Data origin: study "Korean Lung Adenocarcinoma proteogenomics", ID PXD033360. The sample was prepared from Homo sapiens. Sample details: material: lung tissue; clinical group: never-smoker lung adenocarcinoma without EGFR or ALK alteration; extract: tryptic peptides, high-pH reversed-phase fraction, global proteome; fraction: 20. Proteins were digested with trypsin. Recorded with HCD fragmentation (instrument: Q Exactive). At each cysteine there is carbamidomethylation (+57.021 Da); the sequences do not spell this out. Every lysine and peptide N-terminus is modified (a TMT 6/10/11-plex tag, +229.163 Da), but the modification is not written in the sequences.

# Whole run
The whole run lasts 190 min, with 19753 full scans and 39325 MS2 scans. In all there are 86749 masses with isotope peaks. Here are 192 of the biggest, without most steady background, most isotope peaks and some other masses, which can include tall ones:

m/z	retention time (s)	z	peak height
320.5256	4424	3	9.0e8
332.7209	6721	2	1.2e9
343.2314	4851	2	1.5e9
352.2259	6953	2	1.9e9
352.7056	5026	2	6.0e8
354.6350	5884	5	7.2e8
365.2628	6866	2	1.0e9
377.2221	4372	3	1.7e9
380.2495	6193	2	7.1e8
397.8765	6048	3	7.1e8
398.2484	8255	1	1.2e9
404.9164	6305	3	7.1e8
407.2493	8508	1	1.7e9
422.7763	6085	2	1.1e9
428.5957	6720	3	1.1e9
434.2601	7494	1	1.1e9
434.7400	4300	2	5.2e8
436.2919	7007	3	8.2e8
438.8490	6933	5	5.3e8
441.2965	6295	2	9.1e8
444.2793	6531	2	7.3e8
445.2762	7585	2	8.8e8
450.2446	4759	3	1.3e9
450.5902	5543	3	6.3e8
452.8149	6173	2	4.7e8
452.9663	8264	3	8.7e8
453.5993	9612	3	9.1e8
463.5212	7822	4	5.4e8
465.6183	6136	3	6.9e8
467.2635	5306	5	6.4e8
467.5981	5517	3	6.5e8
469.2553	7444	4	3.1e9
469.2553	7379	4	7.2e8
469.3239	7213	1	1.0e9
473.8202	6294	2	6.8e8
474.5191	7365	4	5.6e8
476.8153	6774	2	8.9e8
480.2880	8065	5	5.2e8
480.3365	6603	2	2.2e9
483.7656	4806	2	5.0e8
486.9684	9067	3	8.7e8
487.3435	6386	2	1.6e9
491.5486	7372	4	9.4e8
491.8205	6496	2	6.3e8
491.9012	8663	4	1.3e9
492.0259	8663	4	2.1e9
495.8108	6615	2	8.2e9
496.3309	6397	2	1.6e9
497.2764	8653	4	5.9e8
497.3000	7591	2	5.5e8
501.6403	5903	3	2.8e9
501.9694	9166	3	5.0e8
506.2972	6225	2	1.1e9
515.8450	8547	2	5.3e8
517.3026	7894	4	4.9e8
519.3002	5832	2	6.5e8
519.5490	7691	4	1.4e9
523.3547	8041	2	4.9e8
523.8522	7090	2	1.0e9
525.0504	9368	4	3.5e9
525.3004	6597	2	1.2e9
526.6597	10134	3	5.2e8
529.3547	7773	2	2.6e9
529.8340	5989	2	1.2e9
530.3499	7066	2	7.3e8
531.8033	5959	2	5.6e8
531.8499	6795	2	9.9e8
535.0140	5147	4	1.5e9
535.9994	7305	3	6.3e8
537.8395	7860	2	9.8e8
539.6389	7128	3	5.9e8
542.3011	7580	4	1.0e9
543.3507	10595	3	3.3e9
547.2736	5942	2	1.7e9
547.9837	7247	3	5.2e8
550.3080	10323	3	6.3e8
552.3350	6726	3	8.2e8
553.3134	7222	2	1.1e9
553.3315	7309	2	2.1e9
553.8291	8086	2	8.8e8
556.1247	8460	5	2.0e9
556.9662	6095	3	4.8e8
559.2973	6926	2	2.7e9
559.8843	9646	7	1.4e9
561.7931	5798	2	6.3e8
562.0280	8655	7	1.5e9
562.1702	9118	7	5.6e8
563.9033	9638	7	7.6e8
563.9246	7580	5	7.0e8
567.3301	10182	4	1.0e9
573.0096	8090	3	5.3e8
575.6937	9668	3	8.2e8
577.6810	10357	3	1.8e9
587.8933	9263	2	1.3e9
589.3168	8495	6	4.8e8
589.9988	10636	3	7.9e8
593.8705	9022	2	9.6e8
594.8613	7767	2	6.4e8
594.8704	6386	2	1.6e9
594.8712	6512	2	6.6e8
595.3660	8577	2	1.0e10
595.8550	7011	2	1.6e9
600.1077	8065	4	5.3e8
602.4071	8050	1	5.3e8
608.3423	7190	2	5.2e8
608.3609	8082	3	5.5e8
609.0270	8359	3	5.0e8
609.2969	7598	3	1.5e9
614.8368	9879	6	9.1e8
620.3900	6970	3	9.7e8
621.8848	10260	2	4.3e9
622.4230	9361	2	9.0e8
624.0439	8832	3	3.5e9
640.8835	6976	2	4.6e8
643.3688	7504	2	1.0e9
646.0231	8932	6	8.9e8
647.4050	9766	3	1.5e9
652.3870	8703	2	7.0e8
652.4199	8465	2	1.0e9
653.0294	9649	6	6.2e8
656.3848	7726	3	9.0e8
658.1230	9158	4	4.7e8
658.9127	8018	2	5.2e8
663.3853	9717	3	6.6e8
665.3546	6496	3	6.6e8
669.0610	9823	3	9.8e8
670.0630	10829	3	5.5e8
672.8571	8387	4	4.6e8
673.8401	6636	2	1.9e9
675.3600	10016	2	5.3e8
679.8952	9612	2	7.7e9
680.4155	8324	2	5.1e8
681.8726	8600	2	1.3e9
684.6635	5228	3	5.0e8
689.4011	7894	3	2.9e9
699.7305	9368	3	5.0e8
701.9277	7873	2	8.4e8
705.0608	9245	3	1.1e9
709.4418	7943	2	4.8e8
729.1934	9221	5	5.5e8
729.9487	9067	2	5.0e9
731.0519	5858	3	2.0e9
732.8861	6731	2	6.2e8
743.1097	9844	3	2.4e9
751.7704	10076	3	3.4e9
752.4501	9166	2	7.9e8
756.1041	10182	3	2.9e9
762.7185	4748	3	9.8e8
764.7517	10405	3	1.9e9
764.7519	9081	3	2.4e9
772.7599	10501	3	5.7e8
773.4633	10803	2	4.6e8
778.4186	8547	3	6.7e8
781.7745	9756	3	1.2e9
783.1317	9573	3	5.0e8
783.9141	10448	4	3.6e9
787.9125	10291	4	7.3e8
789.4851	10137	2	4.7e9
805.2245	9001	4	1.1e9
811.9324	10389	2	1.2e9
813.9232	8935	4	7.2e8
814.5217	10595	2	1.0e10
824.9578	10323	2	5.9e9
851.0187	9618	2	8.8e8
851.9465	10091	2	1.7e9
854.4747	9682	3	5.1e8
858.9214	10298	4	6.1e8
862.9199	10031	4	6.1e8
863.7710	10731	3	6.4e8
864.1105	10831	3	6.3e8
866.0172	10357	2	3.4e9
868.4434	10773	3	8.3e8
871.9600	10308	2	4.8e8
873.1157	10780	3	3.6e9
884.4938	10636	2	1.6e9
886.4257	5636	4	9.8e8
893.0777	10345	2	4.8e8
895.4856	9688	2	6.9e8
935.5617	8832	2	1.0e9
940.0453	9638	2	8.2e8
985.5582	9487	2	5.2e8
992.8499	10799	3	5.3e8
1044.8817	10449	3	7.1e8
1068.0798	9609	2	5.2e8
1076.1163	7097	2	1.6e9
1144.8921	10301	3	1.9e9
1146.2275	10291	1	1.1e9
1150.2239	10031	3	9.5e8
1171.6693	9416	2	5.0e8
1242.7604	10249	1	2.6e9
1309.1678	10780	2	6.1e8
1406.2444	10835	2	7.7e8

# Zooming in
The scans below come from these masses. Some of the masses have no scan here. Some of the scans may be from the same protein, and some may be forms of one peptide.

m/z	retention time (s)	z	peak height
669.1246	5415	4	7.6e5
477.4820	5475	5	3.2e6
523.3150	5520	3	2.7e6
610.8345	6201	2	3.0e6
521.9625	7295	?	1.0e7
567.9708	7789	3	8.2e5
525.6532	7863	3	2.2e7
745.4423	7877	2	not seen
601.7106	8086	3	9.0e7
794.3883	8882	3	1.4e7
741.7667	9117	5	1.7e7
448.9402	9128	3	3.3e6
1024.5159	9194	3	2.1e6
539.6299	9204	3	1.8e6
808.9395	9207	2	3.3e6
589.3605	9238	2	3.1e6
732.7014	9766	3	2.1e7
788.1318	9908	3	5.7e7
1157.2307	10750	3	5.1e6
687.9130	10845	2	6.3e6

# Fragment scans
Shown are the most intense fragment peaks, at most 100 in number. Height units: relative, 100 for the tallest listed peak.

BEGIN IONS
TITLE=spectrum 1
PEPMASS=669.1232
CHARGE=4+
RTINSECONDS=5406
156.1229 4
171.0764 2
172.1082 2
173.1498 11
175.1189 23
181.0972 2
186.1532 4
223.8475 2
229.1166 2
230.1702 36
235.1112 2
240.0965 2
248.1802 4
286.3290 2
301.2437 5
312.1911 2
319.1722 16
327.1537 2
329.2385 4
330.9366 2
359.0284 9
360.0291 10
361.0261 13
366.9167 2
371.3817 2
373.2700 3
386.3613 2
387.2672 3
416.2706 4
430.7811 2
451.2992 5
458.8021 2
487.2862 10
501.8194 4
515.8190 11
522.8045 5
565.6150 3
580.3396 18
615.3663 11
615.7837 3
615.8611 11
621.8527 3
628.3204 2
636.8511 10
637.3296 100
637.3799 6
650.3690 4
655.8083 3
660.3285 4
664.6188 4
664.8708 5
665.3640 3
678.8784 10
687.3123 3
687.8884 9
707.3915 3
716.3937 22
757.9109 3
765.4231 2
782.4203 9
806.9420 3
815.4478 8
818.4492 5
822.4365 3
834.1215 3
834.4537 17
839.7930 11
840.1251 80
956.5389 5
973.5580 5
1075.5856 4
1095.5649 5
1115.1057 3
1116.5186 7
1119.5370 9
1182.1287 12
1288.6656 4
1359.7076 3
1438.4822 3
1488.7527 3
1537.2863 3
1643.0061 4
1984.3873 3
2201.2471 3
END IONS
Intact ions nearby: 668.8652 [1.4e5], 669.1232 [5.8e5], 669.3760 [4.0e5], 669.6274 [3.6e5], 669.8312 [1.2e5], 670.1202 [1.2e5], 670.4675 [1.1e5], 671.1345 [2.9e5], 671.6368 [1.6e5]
Call: VSKQEEASGGPTAPKAESGR
Confidence: 99%
Protein: Vasodilator-stimulated phosphoprotein (VASP, P50552)
Labelled peaks:
175.1189: y1
230.1702: tag ion
301.2437: a1
319.1722: y3
329.2385: b1
387.2672: b3^2
416.2706: b2
451.2992: b4^2
487.2862: y7^2
515.8190: b5^2
522.8045: y8^2
580.3396: b6^2
615.3663: internal KQE
615.8611: b7^2
621.8527: y10^2
650.3690: y11^2
664.6188: precursor-H2O^4
664.8708: precursor-NH3^4
678.8784: y12^2
687.8884: b9^2
707.3915: b10-H2O^2
716.3937: b10^2
757.9109: y14^2
782.4203: y19^3
806.9420: b12-NH3^2
815.4478: b12^2
822.4365: y15^2
956.5389: y7-NH3
973.5580: y7

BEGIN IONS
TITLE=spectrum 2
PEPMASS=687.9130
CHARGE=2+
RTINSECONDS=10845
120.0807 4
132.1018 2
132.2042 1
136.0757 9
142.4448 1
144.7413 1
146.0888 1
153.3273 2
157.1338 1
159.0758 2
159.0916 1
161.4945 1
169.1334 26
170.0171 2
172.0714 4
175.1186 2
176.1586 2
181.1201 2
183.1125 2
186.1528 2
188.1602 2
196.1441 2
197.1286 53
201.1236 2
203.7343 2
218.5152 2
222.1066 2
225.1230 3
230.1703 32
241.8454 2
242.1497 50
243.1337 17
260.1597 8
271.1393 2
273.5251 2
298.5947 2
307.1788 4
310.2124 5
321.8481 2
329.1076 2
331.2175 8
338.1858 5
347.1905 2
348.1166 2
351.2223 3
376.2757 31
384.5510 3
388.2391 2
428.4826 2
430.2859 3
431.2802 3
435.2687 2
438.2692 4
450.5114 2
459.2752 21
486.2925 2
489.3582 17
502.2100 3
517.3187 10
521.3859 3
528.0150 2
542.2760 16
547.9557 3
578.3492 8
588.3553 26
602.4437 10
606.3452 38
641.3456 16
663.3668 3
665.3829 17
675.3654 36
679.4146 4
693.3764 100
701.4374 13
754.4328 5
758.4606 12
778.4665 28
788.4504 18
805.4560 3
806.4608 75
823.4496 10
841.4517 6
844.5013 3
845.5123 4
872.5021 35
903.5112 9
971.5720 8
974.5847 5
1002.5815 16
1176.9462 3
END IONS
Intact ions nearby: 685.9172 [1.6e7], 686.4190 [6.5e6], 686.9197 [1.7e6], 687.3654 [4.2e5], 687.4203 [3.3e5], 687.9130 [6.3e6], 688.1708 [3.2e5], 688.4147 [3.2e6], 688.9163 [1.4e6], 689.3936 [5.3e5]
Call: TGAFSIPVIQI
Confidence: 99%
Protein: ATP-dependent RNA helicase DDX1 (DDX1, Q92499)
Labelled peaks:
120.0807: imm. F
132.1018: y1
230.1703: tag ion
242.1497: y2-H2O
243.1337: y2-NH3
260.1597: y2
310.2124: internal IPV
331.2175: b1
388.2391: b2
431.2802: a3
438.2692: internal PVIQ
459.2752: b3
578.3492: a4
606.3452: b4
665.3829: a5
675.3654: b5-H2O
693.3764: b5
778.4665: a6
788.4504: b6-H2O
806.4608: b6
903.5112: b7
974.5847: a8
1002.5815: b8

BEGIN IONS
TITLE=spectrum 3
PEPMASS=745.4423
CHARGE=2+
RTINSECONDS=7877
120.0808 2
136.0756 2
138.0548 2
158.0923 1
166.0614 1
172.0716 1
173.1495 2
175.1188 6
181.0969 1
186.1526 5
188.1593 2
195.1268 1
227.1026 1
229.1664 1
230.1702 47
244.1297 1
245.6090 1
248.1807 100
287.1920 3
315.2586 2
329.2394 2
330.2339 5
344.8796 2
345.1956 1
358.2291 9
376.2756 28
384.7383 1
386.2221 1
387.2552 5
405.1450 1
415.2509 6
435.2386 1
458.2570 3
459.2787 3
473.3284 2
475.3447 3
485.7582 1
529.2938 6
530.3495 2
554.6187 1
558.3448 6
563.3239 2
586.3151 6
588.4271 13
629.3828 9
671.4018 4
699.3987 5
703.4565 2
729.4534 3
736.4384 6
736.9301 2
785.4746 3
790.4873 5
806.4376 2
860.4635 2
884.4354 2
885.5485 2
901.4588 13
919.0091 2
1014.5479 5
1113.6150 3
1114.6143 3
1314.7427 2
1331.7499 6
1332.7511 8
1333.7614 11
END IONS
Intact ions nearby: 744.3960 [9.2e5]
Call: no reliable match

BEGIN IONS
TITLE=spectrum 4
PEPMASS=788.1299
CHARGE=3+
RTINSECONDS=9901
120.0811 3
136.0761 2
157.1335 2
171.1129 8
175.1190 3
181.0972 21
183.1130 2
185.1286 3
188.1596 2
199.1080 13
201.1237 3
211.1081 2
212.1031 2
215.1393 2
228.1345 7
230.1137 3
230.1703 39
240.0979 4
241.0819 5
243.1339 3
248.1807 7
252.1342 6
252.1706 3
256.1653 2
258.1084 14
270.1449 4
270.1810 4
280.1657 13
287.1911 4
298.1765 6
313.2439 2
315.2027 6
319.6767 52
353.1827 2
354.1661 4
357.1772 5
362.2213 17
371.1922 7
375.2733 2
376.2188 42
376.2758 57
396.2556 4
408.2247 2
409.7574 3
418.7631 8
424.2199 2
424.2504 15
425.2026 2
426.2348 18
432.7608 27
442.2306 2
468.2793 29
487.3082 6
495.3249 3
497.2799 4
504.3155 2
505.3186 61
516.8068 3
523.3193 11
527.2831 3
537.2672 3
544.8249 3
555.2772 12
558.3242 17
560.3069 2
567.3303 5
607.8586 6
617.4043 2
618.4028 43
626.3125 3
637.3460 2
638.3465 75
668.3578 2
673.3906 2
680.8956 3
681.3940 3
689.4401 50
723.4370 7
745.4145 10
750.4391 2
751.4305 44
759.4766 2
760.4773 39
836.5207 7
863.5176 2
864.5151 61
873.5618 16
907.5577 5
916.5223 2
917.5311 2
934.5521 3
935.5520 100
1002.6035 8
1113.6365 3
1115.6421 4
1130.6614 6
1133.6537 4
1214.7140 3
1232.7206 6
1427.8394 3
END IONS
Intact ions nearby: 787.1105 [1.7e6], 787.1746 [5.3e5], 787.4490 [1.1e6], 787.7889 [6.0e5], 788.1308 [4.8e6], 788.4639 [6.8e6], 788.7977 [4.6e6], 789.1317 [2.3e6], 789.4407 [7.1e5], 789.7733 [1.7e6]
Call: GHVDILAPTVQELAALEK
Confidence: 99%
Protein: ATP-dependent RNA helicase DDX1 (DDX1, Q92499)
Labelled peaks:
157.1335: internal LA-CO
171.1129: internal PT-CO
181.0972: internal PT-H2O
183.1130: internal TV-H2O
185.1286: internal LA
199.1080: internal PT
201.1237: internal TV
215.1393: internal EL-CO
228.1345: internal VQ
230.1137: internal QE-CO
230.1703: tag ion
240.0979: internal QE-H2O
243.1339: internal EL
252.1342: internal APT-H2O
256.1653: internal LAA
258.1084: internal QE
270.1449: internal APT
280.1657: internal PTV-H2O
287.1911: b1
298.1765: internal PTV
319.6767: b4^2
353.1827: internal QEL-H2O
357.1772: internal VQE
371.1922: internal QEL
376.2188: b5^2
376.2758: y1
396.2556: a2
424.2504: b2
426.2348: internal PTVQ
432.7608: b6^2
442.2306: internal QELA
468.2793: b7^2
487.3082: y2-H2O
495.3249: a3
505.3186: y2
516.8068: b8^2
523.3193: b3
555.2772: internal PTVQE
558.3242: b9-H2O^2
567.3303: b9^2
607.8586: b10-H2O^2
618.4028: y3
638.3465: b4
668.3578: internal PTVQEL
680.8956: b11^2
681.3940: b11^2 isotope
689.4401: y4
723.4370: a5
745.4145: b12^2
751.4305: b5
760.4773: y5
836.5207: a6
864.5151: b6
873.5618: y6
907.5577: a7
935.5520: b7
1002.6035: y7
1113.6365: y8-NH3
1115.6421: b9-H2O
1130.6614: y8
1133.6537: b9
1214.7140: b10-H2O
1232.7206: b10
1427.8394: y11

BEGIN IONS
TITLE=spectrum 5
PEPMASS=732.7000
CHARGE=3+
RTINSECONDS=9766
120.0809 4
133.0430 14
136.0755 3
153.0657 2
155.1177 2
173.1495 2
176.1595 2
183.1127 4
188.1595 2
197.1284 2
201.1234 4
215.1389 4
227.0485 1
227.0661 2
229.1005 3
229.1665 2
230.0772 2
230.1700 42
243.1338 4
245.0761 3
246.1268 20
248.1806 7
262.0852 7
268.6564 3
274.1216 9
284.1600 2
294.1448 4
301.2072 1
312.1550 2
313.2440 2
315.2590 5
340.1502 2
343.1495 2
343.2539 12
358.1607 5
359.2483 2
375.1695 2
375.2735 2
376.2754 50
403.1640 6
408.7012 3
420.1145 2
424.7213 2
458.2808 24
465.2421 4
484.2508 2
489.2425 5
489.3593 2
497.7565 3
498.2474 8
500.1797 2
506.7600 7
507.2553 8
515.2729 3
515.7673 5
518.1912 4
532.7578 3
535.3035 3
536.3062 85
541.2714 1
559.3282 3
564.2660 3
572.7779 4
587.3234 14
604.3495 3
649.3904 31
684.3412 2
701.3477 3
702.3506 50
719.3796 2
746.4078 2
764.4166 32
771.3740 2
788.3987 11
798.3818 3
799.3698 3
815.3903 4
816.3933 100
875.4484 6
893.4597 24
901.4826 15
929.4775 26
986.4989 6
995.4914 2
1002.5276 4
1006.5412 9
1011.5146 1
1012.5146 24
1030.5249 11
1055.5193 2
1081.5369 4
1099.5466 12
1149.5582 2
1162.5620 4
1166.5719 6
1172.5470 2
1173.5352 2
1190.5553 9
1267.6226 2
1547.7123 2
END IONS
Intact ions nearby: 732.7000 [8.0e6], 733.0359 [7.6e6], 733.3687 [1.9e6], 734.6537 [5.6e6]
Call: IDEDNLTCLEDLCK
Confidence: 99%
Protein: Isoform B of Caspase-10 (CASP10, Q92851-2) (or a close relative)
Labelled peaks:
133.0430: imm. C(cam)
197.1284: internal LT-H2O
215.1389: internal LT
227.0661: internal DE-H2O
230.0772: internal DN
230.1700: tag ion
243.1338: internal LE
245.0761: internal DE
246.1268: internal CL-CO
262.0852: internal TC
268.6564: y2^2
274.1216: internal CL
315.2590: a1
340.1502: internal LED-H2O
343.2539: b1
358.1607: internal LED
359.2483: y1-NH3
375.1695: internal LTC
376.2754: y1
403.1640: internal CLE
458.2808: b2
518.1912: internal CLED
536.3062: y2
559.3282: a3
587.3234: b3
649.3904: y3
684.3412: b4-H2O
702.3506: b4
746.4078: y4-H2O
764.4166: y4
788.3987: a5
798.3818: b5-H2O
799.3698: b5-NH3
816.3933: b5
875.4484: y5-H2O
893.4597: y5
901.4826: a6
929.4775: b6
1002.5276: a7
1006.5412: y6
1012.5146: b7-H2O
1030.5249: b7
1162.5620: a8
1166.5719: y7
1172.5470: b8-H2O
1173.5352: b8-NH3
1190.5553: b8
1267.6226: y8
1547.7123: b11

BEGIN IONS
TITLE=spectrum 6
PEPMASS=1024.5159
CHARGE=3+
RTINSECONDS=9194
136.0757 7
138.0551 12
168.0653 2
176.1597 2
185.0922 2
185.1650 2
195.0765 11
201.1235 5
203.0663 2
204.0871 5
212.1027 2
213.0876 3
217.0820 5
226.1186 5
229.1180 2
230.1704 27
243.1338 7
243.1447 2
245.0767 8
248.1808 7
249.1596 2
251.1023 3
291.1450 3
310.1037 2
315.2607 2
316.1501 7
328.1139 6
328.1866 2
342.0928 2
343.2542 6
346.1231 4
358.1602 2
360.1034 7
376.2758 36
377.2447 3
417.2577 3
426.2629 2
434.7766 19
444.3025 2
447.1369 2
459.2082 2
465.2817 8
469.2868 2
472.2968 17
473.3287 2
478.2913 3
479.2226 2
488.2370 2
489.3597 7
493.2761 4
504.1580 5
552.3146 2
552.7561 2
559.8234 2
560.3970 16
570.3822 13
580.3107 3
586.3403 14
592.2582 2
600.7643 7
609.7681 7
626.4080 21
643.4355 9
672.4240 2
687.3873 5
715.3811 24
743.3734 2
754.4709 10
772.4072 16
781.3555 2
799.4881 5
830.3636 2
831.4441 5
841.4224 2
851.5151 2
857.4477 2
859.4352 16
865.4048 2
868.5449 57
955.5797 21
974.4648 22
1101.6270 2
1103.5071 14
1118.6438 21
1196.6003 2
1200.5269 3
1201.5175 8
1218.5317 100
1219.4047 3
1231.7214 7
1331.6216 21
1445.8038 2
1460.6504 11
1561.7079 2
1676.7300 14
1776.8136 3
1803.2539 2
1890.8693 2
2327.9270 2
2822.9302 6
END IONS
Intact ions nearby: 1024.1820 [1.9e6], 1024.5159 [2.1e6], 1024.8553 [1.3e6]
Call: LENEGSDEDIETDVLYSPQM[+15.9949]ALK at M+1
Confidence: 90%
Other possibilities: LENEGSDEDIETDVLYSP[+15.9949]QMALK at M+1 (prob. 10%)
The peaks do not settle the modification site.
Protein: Protein O-GlcNAcase (OGA, O60502)
Labelled peaks (best match):
136.0757: imm. Y
185.0922: internal SP
201.1235: internal DI-CO
203.0663: internal SD
217.0820: internal TD
226.1186: internal PQ
229.1180: internal DI
230.1704: tag ion
243.1338: internal IE
245.0767: internal DE
251.1023: internal YS
315.2607: a1
316.1501: internal TDV
328.1139: internal ETD-H2O
328.1866: internal DVL
342.0928: internal DED-H2O
343.2542: b1
346.1231: internal ETD
358.1602: internal EDI
360.1034: internal DED
376.2758: y1
444.3025: a2
447.1369: internal SDED
459.2082: internal DIET
472.2968: b2
489.3597: y2
560.3970: y3
586.3403: b3
643.4355: y4-CH4SO
687.3873: a4
715.3811: b4
772.4072: b5
831.4441: a6
841.4224: b6-H2O
859.4352: b6
868.5449: y6-CH4SO
955.5797: y7-CH4SO
974.4648: b7
1103.5071: b8
1118.6438: y8-CH4SO
1200.5269: b9-H2O
1218.5317: b9
1231.7214: y9-CH4SO
1331.6216: b10
1460.6504: b11
1561.7079: b12
1676.7300: b13

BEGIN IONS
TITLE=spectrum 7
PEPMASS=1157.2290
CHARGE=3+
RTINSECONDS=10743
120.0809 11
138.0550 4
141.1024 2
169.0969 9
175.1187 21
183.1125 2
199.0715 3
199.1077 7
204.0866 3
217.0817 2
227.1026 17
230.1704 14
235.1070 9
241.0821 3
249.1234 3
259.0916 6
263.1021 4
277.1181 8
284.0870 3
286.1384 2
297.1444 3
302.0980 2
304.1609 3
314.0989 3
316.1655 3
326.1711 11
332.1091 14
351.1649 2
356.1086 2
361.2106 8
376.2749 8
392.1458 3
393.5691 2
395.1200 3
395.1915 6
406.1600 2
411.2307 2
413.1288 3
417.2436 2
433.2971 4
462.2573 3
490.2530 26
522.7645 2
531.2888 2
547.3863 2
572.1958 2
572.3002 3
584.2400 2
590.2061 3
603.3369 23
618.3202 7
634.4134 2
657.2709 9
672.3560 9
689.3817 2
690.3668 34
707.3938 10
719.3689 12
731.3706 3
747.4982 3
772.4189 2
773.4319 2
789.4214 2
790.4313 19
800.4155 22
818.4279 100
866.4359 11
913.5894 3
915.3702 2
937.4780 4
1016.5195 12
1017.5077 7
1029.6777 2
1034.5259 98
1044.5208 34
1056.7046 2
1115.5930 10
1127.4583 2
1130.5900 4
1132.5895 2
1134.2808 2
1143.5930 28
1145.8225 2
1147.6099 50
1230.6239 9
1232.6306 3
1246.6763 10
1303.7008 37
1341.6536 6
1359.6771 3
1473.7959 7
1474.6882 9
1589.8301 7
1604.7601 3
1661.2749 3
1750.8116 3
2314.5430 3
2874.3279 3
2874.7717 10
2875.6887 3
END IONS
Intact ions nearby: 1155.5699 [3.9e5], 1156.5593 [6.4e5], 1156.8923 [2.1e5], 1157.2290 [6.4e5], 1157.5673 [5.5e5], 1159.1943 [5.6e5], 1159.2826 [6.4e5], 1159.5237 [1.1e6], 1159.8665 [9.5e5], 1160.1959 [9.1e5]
Call: MELSQPEVSEDFEEDGLGVLPAFTSNLER at M+2
Confidence: 99%
Protein: Protein mono-ADP-ribosyltransferase PARP4 (PARP4, Q9UKK3)
Labelled peaks:
120.0809: imm. F
141.1024: internal PA-CO
169.0969: internal PA
175.1187: y1
199.0715: internal SE-H2O
199.1077: internal PE-CO
217.0817: internal SE
227.1026: internal PE
230.1704: tag ion
235.1070: internal DF-CO
241.0821: internal EE-H2O
249.1234: internal FT
259.0916: internal EE
263.1021: internal DF
277.1181: internal FE
284.0870: internal EDG-H2O
286.1384: internal DGL
302.0980: internal EDG
304.1609: y2
314.0989: internal SED-H2O
316.1655: internal PAF
326.1711: internal PEV
332.1091: internal SED
361.2106: b1
392.1458: internal EDF
406.1600: internal FEE
417.2436: y3
462.2573: a2
490.2530: b2
531.2888: y4
603.3369: b3
618.3202: y5
657.2709: internal PEVSED
672.3560: b4-H2O
690.3668: b4
719.3689: y6
790.4313: a5
800.4155: b5-H2O
818.4279: b5
866.4359: y7
937.4780: y8
1016.5195: y9-H2O
1017.5077: y9-NH3
1034.5259: y9
1044.5208: b7
1115.5930: a8
1130.5900: y10-NH3
1143.5930: b8
1147.6099: y10
1230.6239: b9
1246.6763: y11
1303.7008: y12
1341.6536: b10-H2O
1359.6771: b10
1473.7959: y14
1474.6882: b11
1750.8116: b13

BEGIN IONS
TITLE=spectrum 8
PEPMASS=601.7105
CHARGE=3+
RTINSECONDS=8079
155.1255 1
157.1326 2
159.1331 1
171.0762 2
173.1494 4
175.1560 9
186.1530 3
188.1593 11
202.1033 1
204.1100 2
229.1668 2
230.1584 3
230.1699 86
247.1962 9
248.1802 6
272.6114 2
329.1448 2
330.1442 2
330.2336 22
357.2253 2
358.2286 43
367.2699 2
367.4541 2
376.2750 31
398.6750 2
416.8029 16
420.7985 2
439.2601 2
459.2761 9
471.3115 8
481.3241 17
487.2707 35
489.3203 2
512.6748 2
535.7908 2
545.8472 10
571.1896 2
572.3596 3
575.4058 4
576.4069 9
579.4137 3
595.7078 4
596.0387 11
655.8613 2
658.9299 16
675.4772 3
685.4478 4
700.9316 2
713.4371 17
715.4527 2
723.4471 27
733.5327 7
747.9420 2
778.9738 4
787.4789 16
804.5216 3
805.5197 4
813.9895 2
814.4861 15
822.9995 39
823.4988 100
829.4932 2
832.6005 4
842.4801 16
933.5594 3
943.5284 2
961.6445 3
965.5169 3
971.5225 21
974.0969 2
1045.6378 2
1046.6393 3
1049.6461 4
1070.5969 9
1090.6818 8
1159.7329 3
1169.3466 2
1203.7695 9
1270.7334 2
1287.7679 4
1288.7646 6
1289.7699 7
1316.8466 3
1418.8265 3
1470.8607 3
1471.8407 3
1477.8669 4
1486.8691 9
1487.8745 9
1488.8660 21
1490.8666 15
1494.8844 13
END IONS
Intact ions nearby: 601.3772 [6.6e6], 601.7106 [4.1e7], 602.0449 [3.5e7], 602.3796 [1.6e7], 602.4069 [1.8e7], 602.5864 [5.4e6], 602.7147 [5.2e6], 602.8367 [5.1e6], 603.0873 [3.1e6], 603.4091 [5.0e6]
Call: QELLEEVKK
Confidence: 99%
Protein: Vasodilator-stimulated phosphoprotein (VASP, P50552)
Labelled peaks:
230.1699: tag ion
330.2336: a1
358.2286: b1
367.2699: y2^2
376.2750: y1
416.8029: y3^2
459.2761: a2
481.3241: y4^2
487.2707: b2
545.8472: y5^2
572.3596: a3
595.7078: precursor-H2O^3
596.0387: precursor-NH3^3
658.9299: y7^2
685.4478: a4
713.4371: b4
723.4471: y8^2
733.5327: y2
814.4861: a5
832.6005: y3
842.4801: b5
943.5284: a6
961.6445: y4
971.5225: b6
1070.5969: b7
1090.6818: y5
1203.7695: y6
1316.8466: y7

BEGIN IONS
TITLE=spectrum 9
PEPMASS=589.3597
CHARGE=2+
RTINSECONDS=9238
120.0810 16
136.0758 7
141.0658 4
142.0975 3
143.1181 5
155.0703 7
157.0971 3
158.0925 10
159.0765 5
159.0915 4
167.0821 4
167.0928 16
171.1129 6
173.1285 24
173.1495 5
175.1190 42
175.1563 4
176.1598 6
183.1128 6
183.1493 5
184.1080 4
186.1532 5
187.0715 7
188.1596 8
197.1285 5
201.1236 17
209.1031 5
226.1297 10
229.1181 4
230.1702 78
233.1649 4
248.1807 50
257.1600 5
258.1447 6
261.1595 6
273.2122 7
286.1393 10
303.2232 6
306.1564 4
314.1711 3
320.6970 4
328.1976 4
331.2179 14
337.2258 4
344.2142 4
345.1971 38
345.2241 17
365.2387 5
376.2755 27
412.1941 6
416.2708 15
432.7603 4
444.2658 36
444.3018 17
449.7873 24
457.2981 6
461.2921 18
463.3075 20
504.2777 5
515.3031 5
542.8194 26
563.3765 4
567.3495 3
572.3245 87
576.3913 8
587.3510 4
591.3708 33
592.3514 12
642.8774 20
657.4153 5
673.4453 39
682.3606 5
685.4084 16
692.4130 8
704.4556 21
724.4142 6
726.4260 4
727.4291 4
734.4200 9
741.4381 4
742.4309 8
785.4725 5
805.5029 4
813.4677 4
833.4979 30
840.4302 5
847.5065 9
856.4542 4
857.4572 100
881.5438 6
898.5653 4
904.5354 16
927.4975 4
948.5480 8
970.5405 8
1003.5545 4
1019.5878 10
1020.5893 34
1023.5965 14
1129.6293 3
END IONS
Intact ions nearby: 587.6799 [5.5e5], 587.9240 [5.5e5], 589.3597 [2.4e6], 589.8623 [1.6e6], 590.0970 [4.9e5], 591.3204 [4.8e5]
Call: TLFLEAVR
Confidence: 99%
Protein: Protein diaphanous homolog 2 (DIAPH2, O60879)
Labelled peaks:
120.0810: imm. F
158.0925: y1-NH3
175.1190: y1
230.1702: tag ion
257.1600: y2-NH3
303.2232: a1
328.1976: y3-NH3
331.2179: b1
345.2241: y3
444.3018: b2
563.3765: a3
587.3510: y5
591.3708: b3
704.4556: b4
734.4200: y6
805.5029: a5
833.4979: b5
847.5065: y7
904.5354: b6

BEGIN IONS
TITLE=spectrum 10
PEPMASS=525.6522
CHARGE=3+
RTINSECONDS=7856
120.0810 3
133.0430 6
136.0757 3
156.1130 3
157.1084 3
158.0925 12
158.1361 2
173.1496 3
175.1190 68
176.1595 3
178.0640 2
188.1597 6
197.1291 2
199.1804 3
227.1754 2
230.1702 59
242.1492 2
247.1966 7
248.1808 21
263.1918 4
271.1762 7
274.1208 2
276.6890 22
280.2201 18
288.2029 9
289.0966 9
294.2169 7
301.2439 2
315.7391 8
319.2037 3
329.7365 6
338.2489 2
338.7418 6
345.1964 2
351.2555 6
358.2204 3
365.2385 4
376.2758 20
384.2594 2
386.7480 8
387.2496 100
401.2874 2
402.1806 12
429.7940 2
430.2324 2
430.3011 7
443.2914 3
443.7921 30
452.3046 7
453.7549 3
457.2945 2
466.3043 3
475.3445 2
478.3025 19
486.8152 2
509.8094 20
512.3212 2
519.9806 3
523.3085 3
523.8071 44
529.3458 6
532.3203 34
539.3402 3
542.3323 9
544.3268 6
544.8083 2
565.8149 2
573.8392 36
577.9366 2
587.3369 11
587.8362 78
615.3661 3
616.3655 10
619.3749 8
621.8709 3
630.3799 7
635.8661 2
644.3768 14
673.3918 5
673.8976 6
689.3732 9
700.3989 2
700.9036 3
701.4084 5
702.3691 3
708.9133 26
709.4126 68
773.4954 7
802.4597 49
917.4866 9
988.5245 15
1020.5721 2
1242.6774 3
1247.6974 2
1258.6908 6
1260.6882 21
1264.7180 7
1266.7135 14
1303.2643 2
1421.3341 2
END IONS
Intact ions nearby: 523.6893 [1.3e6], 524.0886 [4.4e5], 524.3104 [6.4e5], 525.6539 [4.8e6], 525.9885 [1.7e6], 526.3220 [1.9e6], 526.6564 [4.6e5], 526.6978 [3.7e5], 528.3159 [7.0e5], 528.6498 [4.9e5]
Call: KADLCQLIR
Confidence: 99%
Protein: Protein mono-ADP-ribosyltransferase PARP4 (PARP4, Q9UKK3)
Labelled peaks:
133.0430: imm. C(cam)
157.1084: y1-H2O
158.0925: y1-NH3
175.1190: y1
199.1804: internal LI-CO
227.1754: internal LI
230.1702: tag ion
242.1492: internal QL
271.1762: y2-NH3
274.1208: internal LC
288.2029: y2
289.0966: internal CQ
294.2169: b1^2
329.7365: b2^2
384.2594: y3-NH3
387.2496: b3^2
401.2874: y3
402.1806: internal LCQ
443.7921: b4^2
512.3212: y4-NH3
519.9806: precursor-NH3^3
523.8071: b5^2
529.3458: y4
587.8362: b6^2
635.8661: b7-NH3^2
644.3768: b7^2
689.3732: y5
773.4954: b3
802.4597: y6
917.4866: y7
988.5245: y8

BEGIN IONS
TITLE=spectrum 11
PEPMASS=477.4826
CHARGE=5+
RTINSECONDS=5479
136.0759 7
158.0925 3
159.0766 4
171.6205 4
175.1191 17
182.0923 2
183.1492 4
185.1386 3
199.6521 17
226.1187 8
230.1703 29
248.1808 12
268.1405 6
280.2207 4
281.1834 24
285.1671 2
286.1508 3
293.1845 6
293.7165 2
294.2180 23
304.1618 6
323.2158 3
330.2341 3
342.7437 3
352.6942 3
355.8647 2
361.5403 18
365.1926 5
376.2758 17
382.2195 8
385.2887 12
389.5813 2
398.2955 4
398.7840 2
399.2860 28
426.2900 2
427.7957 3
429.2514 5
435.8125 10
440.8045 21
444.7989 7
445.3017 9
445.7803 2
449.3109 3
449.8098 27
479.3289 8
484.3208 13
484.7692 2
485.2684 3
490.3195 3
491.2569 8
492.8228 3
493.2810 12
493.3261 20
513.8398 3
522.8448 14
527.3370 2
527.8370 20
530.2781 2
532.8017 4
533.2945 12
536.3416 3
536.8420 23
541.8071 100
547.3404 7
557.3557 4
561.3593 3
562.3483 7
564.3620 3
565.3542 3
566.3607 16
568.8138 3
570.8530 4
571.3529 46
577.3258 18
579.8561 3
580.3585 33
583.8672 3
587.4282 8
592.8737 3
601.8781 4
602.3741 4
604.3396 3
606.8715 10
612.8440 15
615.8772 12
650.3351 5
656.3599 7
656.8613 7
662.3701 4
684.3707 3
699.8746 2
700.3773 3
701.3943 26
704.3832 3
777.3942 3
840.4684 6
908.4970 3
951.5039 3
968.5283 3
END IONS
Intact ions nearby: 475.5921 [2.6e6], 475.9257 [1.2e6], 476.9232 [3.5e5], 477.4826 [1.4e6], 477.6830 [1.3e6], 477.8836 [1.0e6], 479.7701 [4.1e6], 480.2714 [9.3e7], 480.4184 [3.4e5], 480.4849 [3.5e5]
Call: KPLTSSSAAPQRPISTQR
Confidence: 99%
Protein: Microtubule-associated protein RP/EB family member 1 (MAPRE1, Q15691)
Labelled peaks:
158.0925: y1-NH3
159.0766: internal SA
175.1191: y1
226.1187: internal PQ
230.1703: tag ion
285.1671: y2-H2O
286.1508: y2-NH3
294.2180: b1^2
342.7437: b2^2
361.5403: y9^3
382.2195: internal PQR
399.2860: b3^2
429.2514: y7^2
440.8045: b4-H2O^2
449.8098: b4^2
484.3208: b5-H2O^2
484.7692: y8-NH3^2
485.2684: y8-NH3^2 isotope
491.2569: y4
493.2810: y8^2
493.3261: b5^2
527.8370: b6-H2O^2
532.8017: y9-H2O^2
533.2945: y9-NH3^2
536.8420: b6^2
541.8071: y9^2
568.8138: y10-NH3^2
571.3529: b7-H2O^2
577.3258: y10^2
580.3585: b7^2
587.4282: b1
604.3396: y5
606.8715: b8-H2O^2
612.8440: y11^2
615.8772: b8^2
656.3599: y12^2
656.8613: y12^2 isotope
684.3707: y6-NH3
699.8746: y13^2
700.3773: y13^2 isotope
701.3943: y6
840.4684: y7-NH3
968.5283: y8-NH3

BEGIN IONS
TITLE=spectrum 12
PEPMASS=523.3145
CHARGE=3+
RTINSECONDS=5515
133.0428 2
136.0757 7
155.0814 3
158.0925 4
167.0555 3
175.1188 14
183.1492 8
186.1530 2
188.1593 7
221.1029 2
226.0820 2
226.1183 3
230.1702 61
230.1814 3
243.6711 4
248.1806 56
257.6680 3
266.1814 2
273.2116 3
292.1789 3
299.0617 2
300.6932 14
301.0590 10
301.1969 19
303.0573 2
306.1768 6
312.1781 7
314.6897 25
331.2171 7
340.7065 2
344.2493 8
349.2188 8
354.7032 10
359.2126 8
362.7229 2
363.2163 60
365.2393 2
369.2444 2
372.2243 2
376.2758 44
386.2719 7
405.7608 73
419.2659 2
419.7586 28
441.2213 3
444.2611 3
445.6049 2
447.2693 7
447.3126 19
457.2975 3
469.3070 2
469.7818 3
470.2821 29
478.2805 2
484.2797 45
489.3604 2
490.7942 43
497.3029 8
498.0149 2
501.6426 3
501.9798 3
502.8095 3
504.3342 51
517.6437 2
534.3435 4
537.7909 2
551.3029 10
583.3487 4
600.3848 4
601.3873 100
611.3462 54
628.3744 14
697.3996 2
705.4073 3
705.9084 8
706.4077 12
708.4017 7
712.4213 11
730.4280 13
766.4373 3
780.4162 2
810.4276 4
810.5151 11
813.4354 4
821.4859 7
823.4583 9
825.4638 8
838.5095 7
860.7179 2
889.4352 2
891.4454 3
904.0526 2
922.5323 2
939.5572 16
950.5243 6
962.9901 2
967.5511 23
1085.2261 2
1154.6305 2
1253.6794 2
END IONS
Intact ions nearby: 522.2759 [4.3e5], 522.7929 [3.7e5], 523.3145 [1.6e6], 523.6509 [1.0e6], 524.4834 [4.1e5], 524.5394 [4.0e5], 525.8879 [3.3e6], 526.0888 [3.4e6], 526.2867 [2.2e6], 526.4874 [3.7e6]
Call: RQNPLEPGAK
Confidence: 99%
Protein: Leukocyte immunoglobulin-like receptor subfamily B member 5 (LILRB5, O75023)
Labelled peaks:
155.0814: internal PG
226.1183: internal PGA
230.1702: tag ion
257.6680: b2^2
301.1969: y4^2
306.1768: b3-NH3^2
314.6897: b3^2
354.7032: b4-NH3^2
363.2163: b4^2
376.2758: y1
386.2719: b1
419.7586: b5^2
447.3126: y2
484.2797: b6^2
497.3029: b2-NH3
504.3342: y3
517.6437: precursor-NH3^3
601.3873: y4
611.3462: b3-NH3
628.3744: b3
708.4017: b4-NH3
712.4213: y5-H2O
730.4280: y5
810.5151: a5
821.4859: b5-NH3
838.5095: b5
939.5572: a6
950.5243: b6-NH3
967.5511: b6

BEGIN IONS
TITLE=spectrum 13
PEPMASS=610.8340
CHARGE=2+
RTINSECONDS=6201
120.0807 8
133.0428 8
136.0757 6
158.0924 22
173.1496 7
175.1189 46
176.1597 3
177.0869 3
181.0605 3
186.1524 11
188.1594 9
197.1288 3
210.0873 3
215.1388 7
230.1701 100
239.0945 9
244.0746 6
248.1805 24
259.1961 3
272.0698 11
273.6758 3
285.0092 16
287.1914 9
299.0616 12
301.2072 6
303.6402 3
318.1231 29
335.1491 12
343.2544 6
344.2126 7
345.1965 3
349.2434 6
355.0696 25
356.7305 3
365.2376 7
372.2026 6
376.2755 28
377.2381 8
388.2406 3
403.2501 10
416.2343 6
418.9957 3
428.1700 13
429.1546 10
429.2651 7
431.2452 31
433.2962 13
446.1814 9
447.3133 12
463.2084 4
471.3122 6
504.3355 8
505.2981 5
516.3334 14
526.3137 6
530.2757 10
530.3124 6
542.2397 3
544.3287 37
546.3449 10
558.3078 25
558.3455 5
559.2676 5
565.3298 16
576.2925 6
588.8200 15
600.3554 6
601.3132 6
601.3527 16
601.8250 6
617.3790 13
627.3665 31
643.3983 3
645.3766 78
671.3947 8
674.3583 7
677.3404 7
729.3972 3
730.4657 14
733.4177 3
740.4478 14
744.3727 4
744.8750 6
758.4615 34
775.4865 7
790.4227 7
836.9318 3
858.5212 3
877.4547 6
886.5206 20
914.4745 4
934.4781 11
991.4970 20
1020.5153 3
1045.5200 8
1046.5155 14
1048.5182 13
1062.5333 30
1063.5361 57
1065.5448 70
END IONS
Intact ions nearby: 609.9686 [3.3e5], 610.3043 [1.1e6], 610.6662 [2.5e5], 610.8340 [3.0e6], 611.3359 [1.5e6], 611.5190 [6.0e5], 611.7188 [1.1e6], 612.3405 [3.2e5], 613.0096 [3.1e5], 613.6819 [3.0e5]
Call: GGSLTLQCR
Confidence: 99%
Protein: Leukocyte immunoglobulin-like receptor subfamily B member 5 (LILRB5, O75023)
Labelled peaks:
133.0428: imm. C(cam)
158.0924: y1-NH3
175.1189: y1
230.1701: tag ion
259.1961: a1
287.1914: b1
318.1231: y2-NH3
335.1491: y2
344.2126: b2
403.2501: a3
431.2452: b3
446.1814: y3-NH3
463.2084: y3
516.3334: a4
526.3137: b4-H2O
544.3287: b4
559.2676: y4-NH3
576.2925: y4
601.8250: precursor-H2O^2
617.3790: a5
627.3665: b5-H2O
645.3766: b5
677.3404: y5
730.4657: a6
740.4478: b6-H2O
758.4615: b6
790.4227: y6
858.5212: a7
877.4547: y7
886.5206: b7
934.4781: y8

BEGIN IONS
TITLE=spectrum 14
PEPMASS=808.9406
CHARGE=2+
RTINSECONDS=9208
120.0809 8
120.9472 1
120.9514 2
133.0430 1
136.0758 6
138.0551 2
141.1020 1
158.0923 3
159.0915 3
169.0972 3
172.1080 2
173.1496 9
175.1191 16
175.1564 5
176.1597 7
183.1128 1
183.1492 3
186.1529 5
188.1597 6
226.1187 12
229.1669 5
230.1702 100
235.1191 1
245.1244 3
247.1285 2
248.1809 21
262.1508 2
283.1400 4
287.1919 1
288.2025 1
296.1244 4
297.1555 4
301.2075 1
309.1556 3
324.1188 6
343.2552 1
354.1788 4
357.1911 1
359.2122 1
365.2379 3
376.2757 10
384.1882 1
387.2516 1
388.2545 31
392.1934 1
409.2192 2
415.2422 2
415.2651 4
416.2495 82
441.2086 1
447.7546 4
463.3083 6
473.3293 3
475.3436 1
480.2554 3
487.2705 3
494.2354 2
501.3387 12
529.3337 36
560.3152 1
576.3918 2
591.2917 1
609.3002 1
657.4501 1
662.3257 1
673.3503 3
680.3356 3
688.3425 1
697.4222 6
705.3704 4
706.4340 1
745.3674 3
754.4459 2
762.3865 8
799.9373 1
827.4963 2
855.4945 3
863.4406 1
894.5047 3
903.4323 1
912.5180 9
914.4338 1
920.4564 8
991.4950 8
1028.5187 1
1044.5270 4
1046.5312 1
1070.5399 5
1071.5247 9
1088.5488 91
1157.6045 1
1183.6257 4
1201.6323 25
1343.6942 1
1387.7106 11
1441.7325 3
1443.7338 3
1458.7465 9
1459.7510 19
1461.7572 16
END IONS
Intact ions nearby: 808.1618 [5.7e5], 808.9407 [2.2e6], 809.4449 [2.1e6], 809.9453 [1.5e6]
Call: WLPAGTGPQAFSR
Confidence: 99%
Protein: Vasodilator-stimulated phosphoprotein (VASP, P50552)
Labelled peaks:
120.0809: imm. F
141.1020: internal PA-CO
158.0923: y1-NH3
159.0915: imm. W
169.0972: internal PA
175.1191: y1
226.1187: internal PQ
230.1702: tag ion
245.1244: y2-NH3
262.1508: y2
283.1400: internal GPQ
297.1555: internal PQA
354.1788: internal GPQA
384.1882: internal TGPQ
388.2545: a1
392.1934: y3-NH3
409.2192: y3
416.2495: b1
480.2554: y4
501.3387: a2
529.3337: b2
591.2917: y5-NH3
688.3425: y6-NH3
697.4222: b4
705.3704: y6
745.3674: y7-NH3
754.4459: b5
762.3865: y7
799.9373: precursor-H2O^2
827.4963: a6
855.4945: b6
863.4406: y8
894.5047: b7-H2O
903.4323: y9-NH3
912.5180: b7
920.4564: y9
991.4950: y10
1070.5399: y11-H2O
1071.5247: y11-NH3
1088.5488: y11
1183.6257: y12-H2O
1201.6323: y12

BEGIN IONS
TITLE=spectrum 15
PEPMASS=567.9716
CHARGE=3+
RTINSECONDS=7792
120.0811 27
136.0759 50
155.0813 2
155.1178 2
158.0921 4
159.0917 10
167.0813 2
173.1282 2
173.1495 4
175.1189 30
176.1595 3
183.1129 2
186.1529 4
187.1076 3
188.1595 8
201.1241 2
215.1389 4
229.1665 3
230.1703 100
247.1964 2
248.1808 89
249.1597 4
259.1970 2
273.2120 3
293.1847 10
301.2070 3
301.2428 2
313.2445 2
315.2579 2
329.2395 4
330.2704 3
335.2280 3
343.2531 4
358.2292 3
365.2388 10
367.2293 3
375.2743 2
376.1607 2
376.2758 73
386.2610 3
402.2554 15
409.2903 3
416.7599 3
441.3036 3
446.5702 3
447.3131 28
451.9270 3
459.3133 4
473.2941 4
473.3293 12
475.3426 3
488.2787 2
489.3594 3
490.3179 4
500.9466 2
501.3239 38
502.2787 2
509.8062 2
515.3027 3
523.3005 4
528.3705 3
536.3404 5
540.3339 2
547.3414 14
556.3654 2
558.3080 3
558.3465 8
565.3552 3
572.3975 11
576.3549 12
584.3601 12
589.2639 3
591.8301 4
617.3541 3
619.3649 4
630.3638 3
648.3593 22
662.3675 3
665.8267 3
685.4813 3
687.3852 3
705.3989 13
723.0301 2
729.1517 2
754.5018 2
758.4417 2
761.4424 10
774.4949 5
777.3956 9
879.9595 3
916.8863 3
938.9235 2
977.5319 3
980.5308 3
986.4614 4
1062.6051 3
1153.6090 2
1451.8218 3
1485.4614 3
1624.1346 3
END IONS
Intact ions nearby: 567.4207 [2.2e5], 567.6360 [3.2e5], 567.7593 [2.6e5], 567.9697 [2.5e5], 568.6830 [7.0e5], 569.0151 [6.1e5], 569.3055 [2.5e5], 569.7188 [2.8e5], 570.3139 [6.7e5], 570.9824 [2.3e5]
Call: ATVM[+15.9949]LYDDGNK at M+1
Confidence: 99%
Protein: Vasodilator-stimulated phosphoprotein (VASP, P50552)
Labelled peaks:
136.0759: imm. Y
230.1703: tag ion
273.2120: a1
301.2070: b1
376.2758: y1
402.2554: b2
473.2941: y2-NH3
473.3293: a3
490.3179: y2
501.3239: b3
547.3414: y3
584.3601: b4-CH4SO
648.3593: b4
662.3675: y4
761.4424: b5
777.3956: y5

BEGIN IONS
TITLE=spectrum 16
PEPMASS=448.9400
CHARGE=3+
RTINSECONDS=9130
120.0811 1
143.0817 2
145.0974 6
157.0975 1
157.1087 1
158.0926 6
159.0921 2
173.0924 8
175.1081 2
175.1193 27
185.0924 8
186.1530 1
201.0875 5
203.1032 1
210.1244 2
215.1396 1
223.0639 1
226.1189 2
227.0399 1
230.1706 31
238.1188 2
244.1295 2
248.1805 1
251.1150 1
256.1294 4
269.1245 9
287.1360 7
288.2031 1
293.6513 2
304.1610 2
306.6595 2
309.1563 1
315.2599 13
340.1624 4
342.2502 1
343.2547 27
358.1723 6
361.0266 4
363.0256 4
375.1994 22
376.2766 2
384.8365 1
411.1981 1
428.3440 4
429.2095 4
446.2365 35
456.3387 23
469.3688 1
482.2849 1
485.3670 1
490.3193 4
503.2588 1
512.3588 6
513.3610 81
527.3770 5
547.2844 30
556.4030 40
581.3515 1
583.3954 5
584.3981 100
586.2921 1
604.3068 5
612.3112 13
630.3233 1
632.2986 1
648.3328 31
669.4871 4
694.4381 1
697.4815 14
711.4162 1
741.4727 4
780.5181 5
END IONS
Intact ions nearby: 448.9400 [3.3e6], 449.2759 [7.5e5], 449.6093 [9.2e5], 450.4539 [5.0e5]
Call: LLGAITTAAER
Confidence: 99%
Protein: Protein diaphanous homolog 2 (DIAPH2, O60879)
Labelled peaks:
143.0817: internal AA
145.0974: internal TA-CO
157.1087: y1-H2O
158.0926: y1-NH3
173.0924: internal TA
175.1081: internal TT-CO
175.1193: y1
185.0924: internal TT-H2O
201.0875: internal AE
203.1032: internal TT
215.1396: internal IT
226.1189: internal TAA-H2O
230.1706: tag ion
244.1295: internal TAA
287.1360: y2-NH3
304.1610: y2
315.2599: a1
343.2547: b1
358.1723: y3-NH3
375.1994: y3
428.3440: a2
429.2095: y4-NH3
446.2365: y4
456.3387: b2
485.3670: a3
513.3610: b3
547.2844: y5
556.4030: a4
584.3981: b4
630.3233: y6-H2O
648.3328: y6
669.4871: a5
697.4815: b5
780.5181: b6-H2O

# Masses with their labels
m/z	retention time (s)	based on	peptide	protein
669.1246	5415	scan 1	VSKQEEASGGPTAPKAESGR	VASP
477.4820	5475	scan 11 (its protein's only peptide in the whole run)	KPLTSSSAAPQRPISTQR	MAPRE1 (rests on one peptide)
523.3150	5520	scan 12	RQNPLEPGAK	LILRB5
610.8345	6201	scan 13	GGSLTLQCR	LILRB5
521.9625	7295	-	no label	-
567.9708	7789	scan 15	ATVM[+15.9949]LYDDGNK at M+1	VASP
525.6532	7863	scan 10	KADLCQLIR	PARP4
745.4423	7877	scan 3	no label	-
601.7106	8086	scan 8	QELLEEVKK	VASP
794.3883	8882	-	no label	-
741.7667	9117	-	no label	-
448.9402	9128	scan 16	LLGAITTAAER	DIAPH2
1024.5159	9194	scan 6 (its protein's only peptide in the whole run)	LENEGSDEDIETDVLYSPQM[+15.9949]ALK at M+1 (site uncertain)	OGA (rests on one peptide)
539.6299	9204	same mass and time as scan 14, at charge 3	WLPAGTGPQAFSR	VASP
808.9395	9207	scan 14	WLPAGTGPQAFSR	VASP
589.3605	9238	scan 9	TLFLEAVR	DIAPH2
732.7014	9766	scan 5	IDEDNLTCLEDLCK	CASP10 (or a close relative)
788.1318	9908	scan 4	GHVDILAPTVQELAALEK	DDX1
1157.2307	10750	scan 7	MELSQPEVSEDFEEDGLGVLPAFTSNLER at M+2	PARP4
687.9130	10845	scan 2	TGAFSIPVIQI	DDX1

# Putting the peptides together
- Scans 1, 8, 14 and 15: 4 peptides of Vasodilator-stimulated phosphoprotein (VASP, P50552). These scans cover residues 11-21, 23-35, 238-257 and 349-357 of its 380 residues.
- Scans 2 and 4: 2 peptides of ATP-dependent RNA helicase DDX1 (DDX1, Q92499). These scans cover residues 53-63 and 703-720 of its 740 residues.
- Scans 7 and 10: 2 peptides of Protein mono-ADP-ribosyltransferase PARP4 (PARP4, Q9UKK3). These scans cover residues 346-354 and 1250-1278 of its 1724 residues.
- Scans 9 and 16: 2 peptides of Protein diaphanous homolog 2 (DIAPH2, O60879). These scans cover residues 294-304 and 1000-1007 of its 1101 residues.
- Scans 12 and 13: 2 peptides of Leukocyte immunoglobulin-like receptor subfamily B member 5 (LILRB5, O75023). These scans cover residues 71-80 and 237-245 of its 590 residues.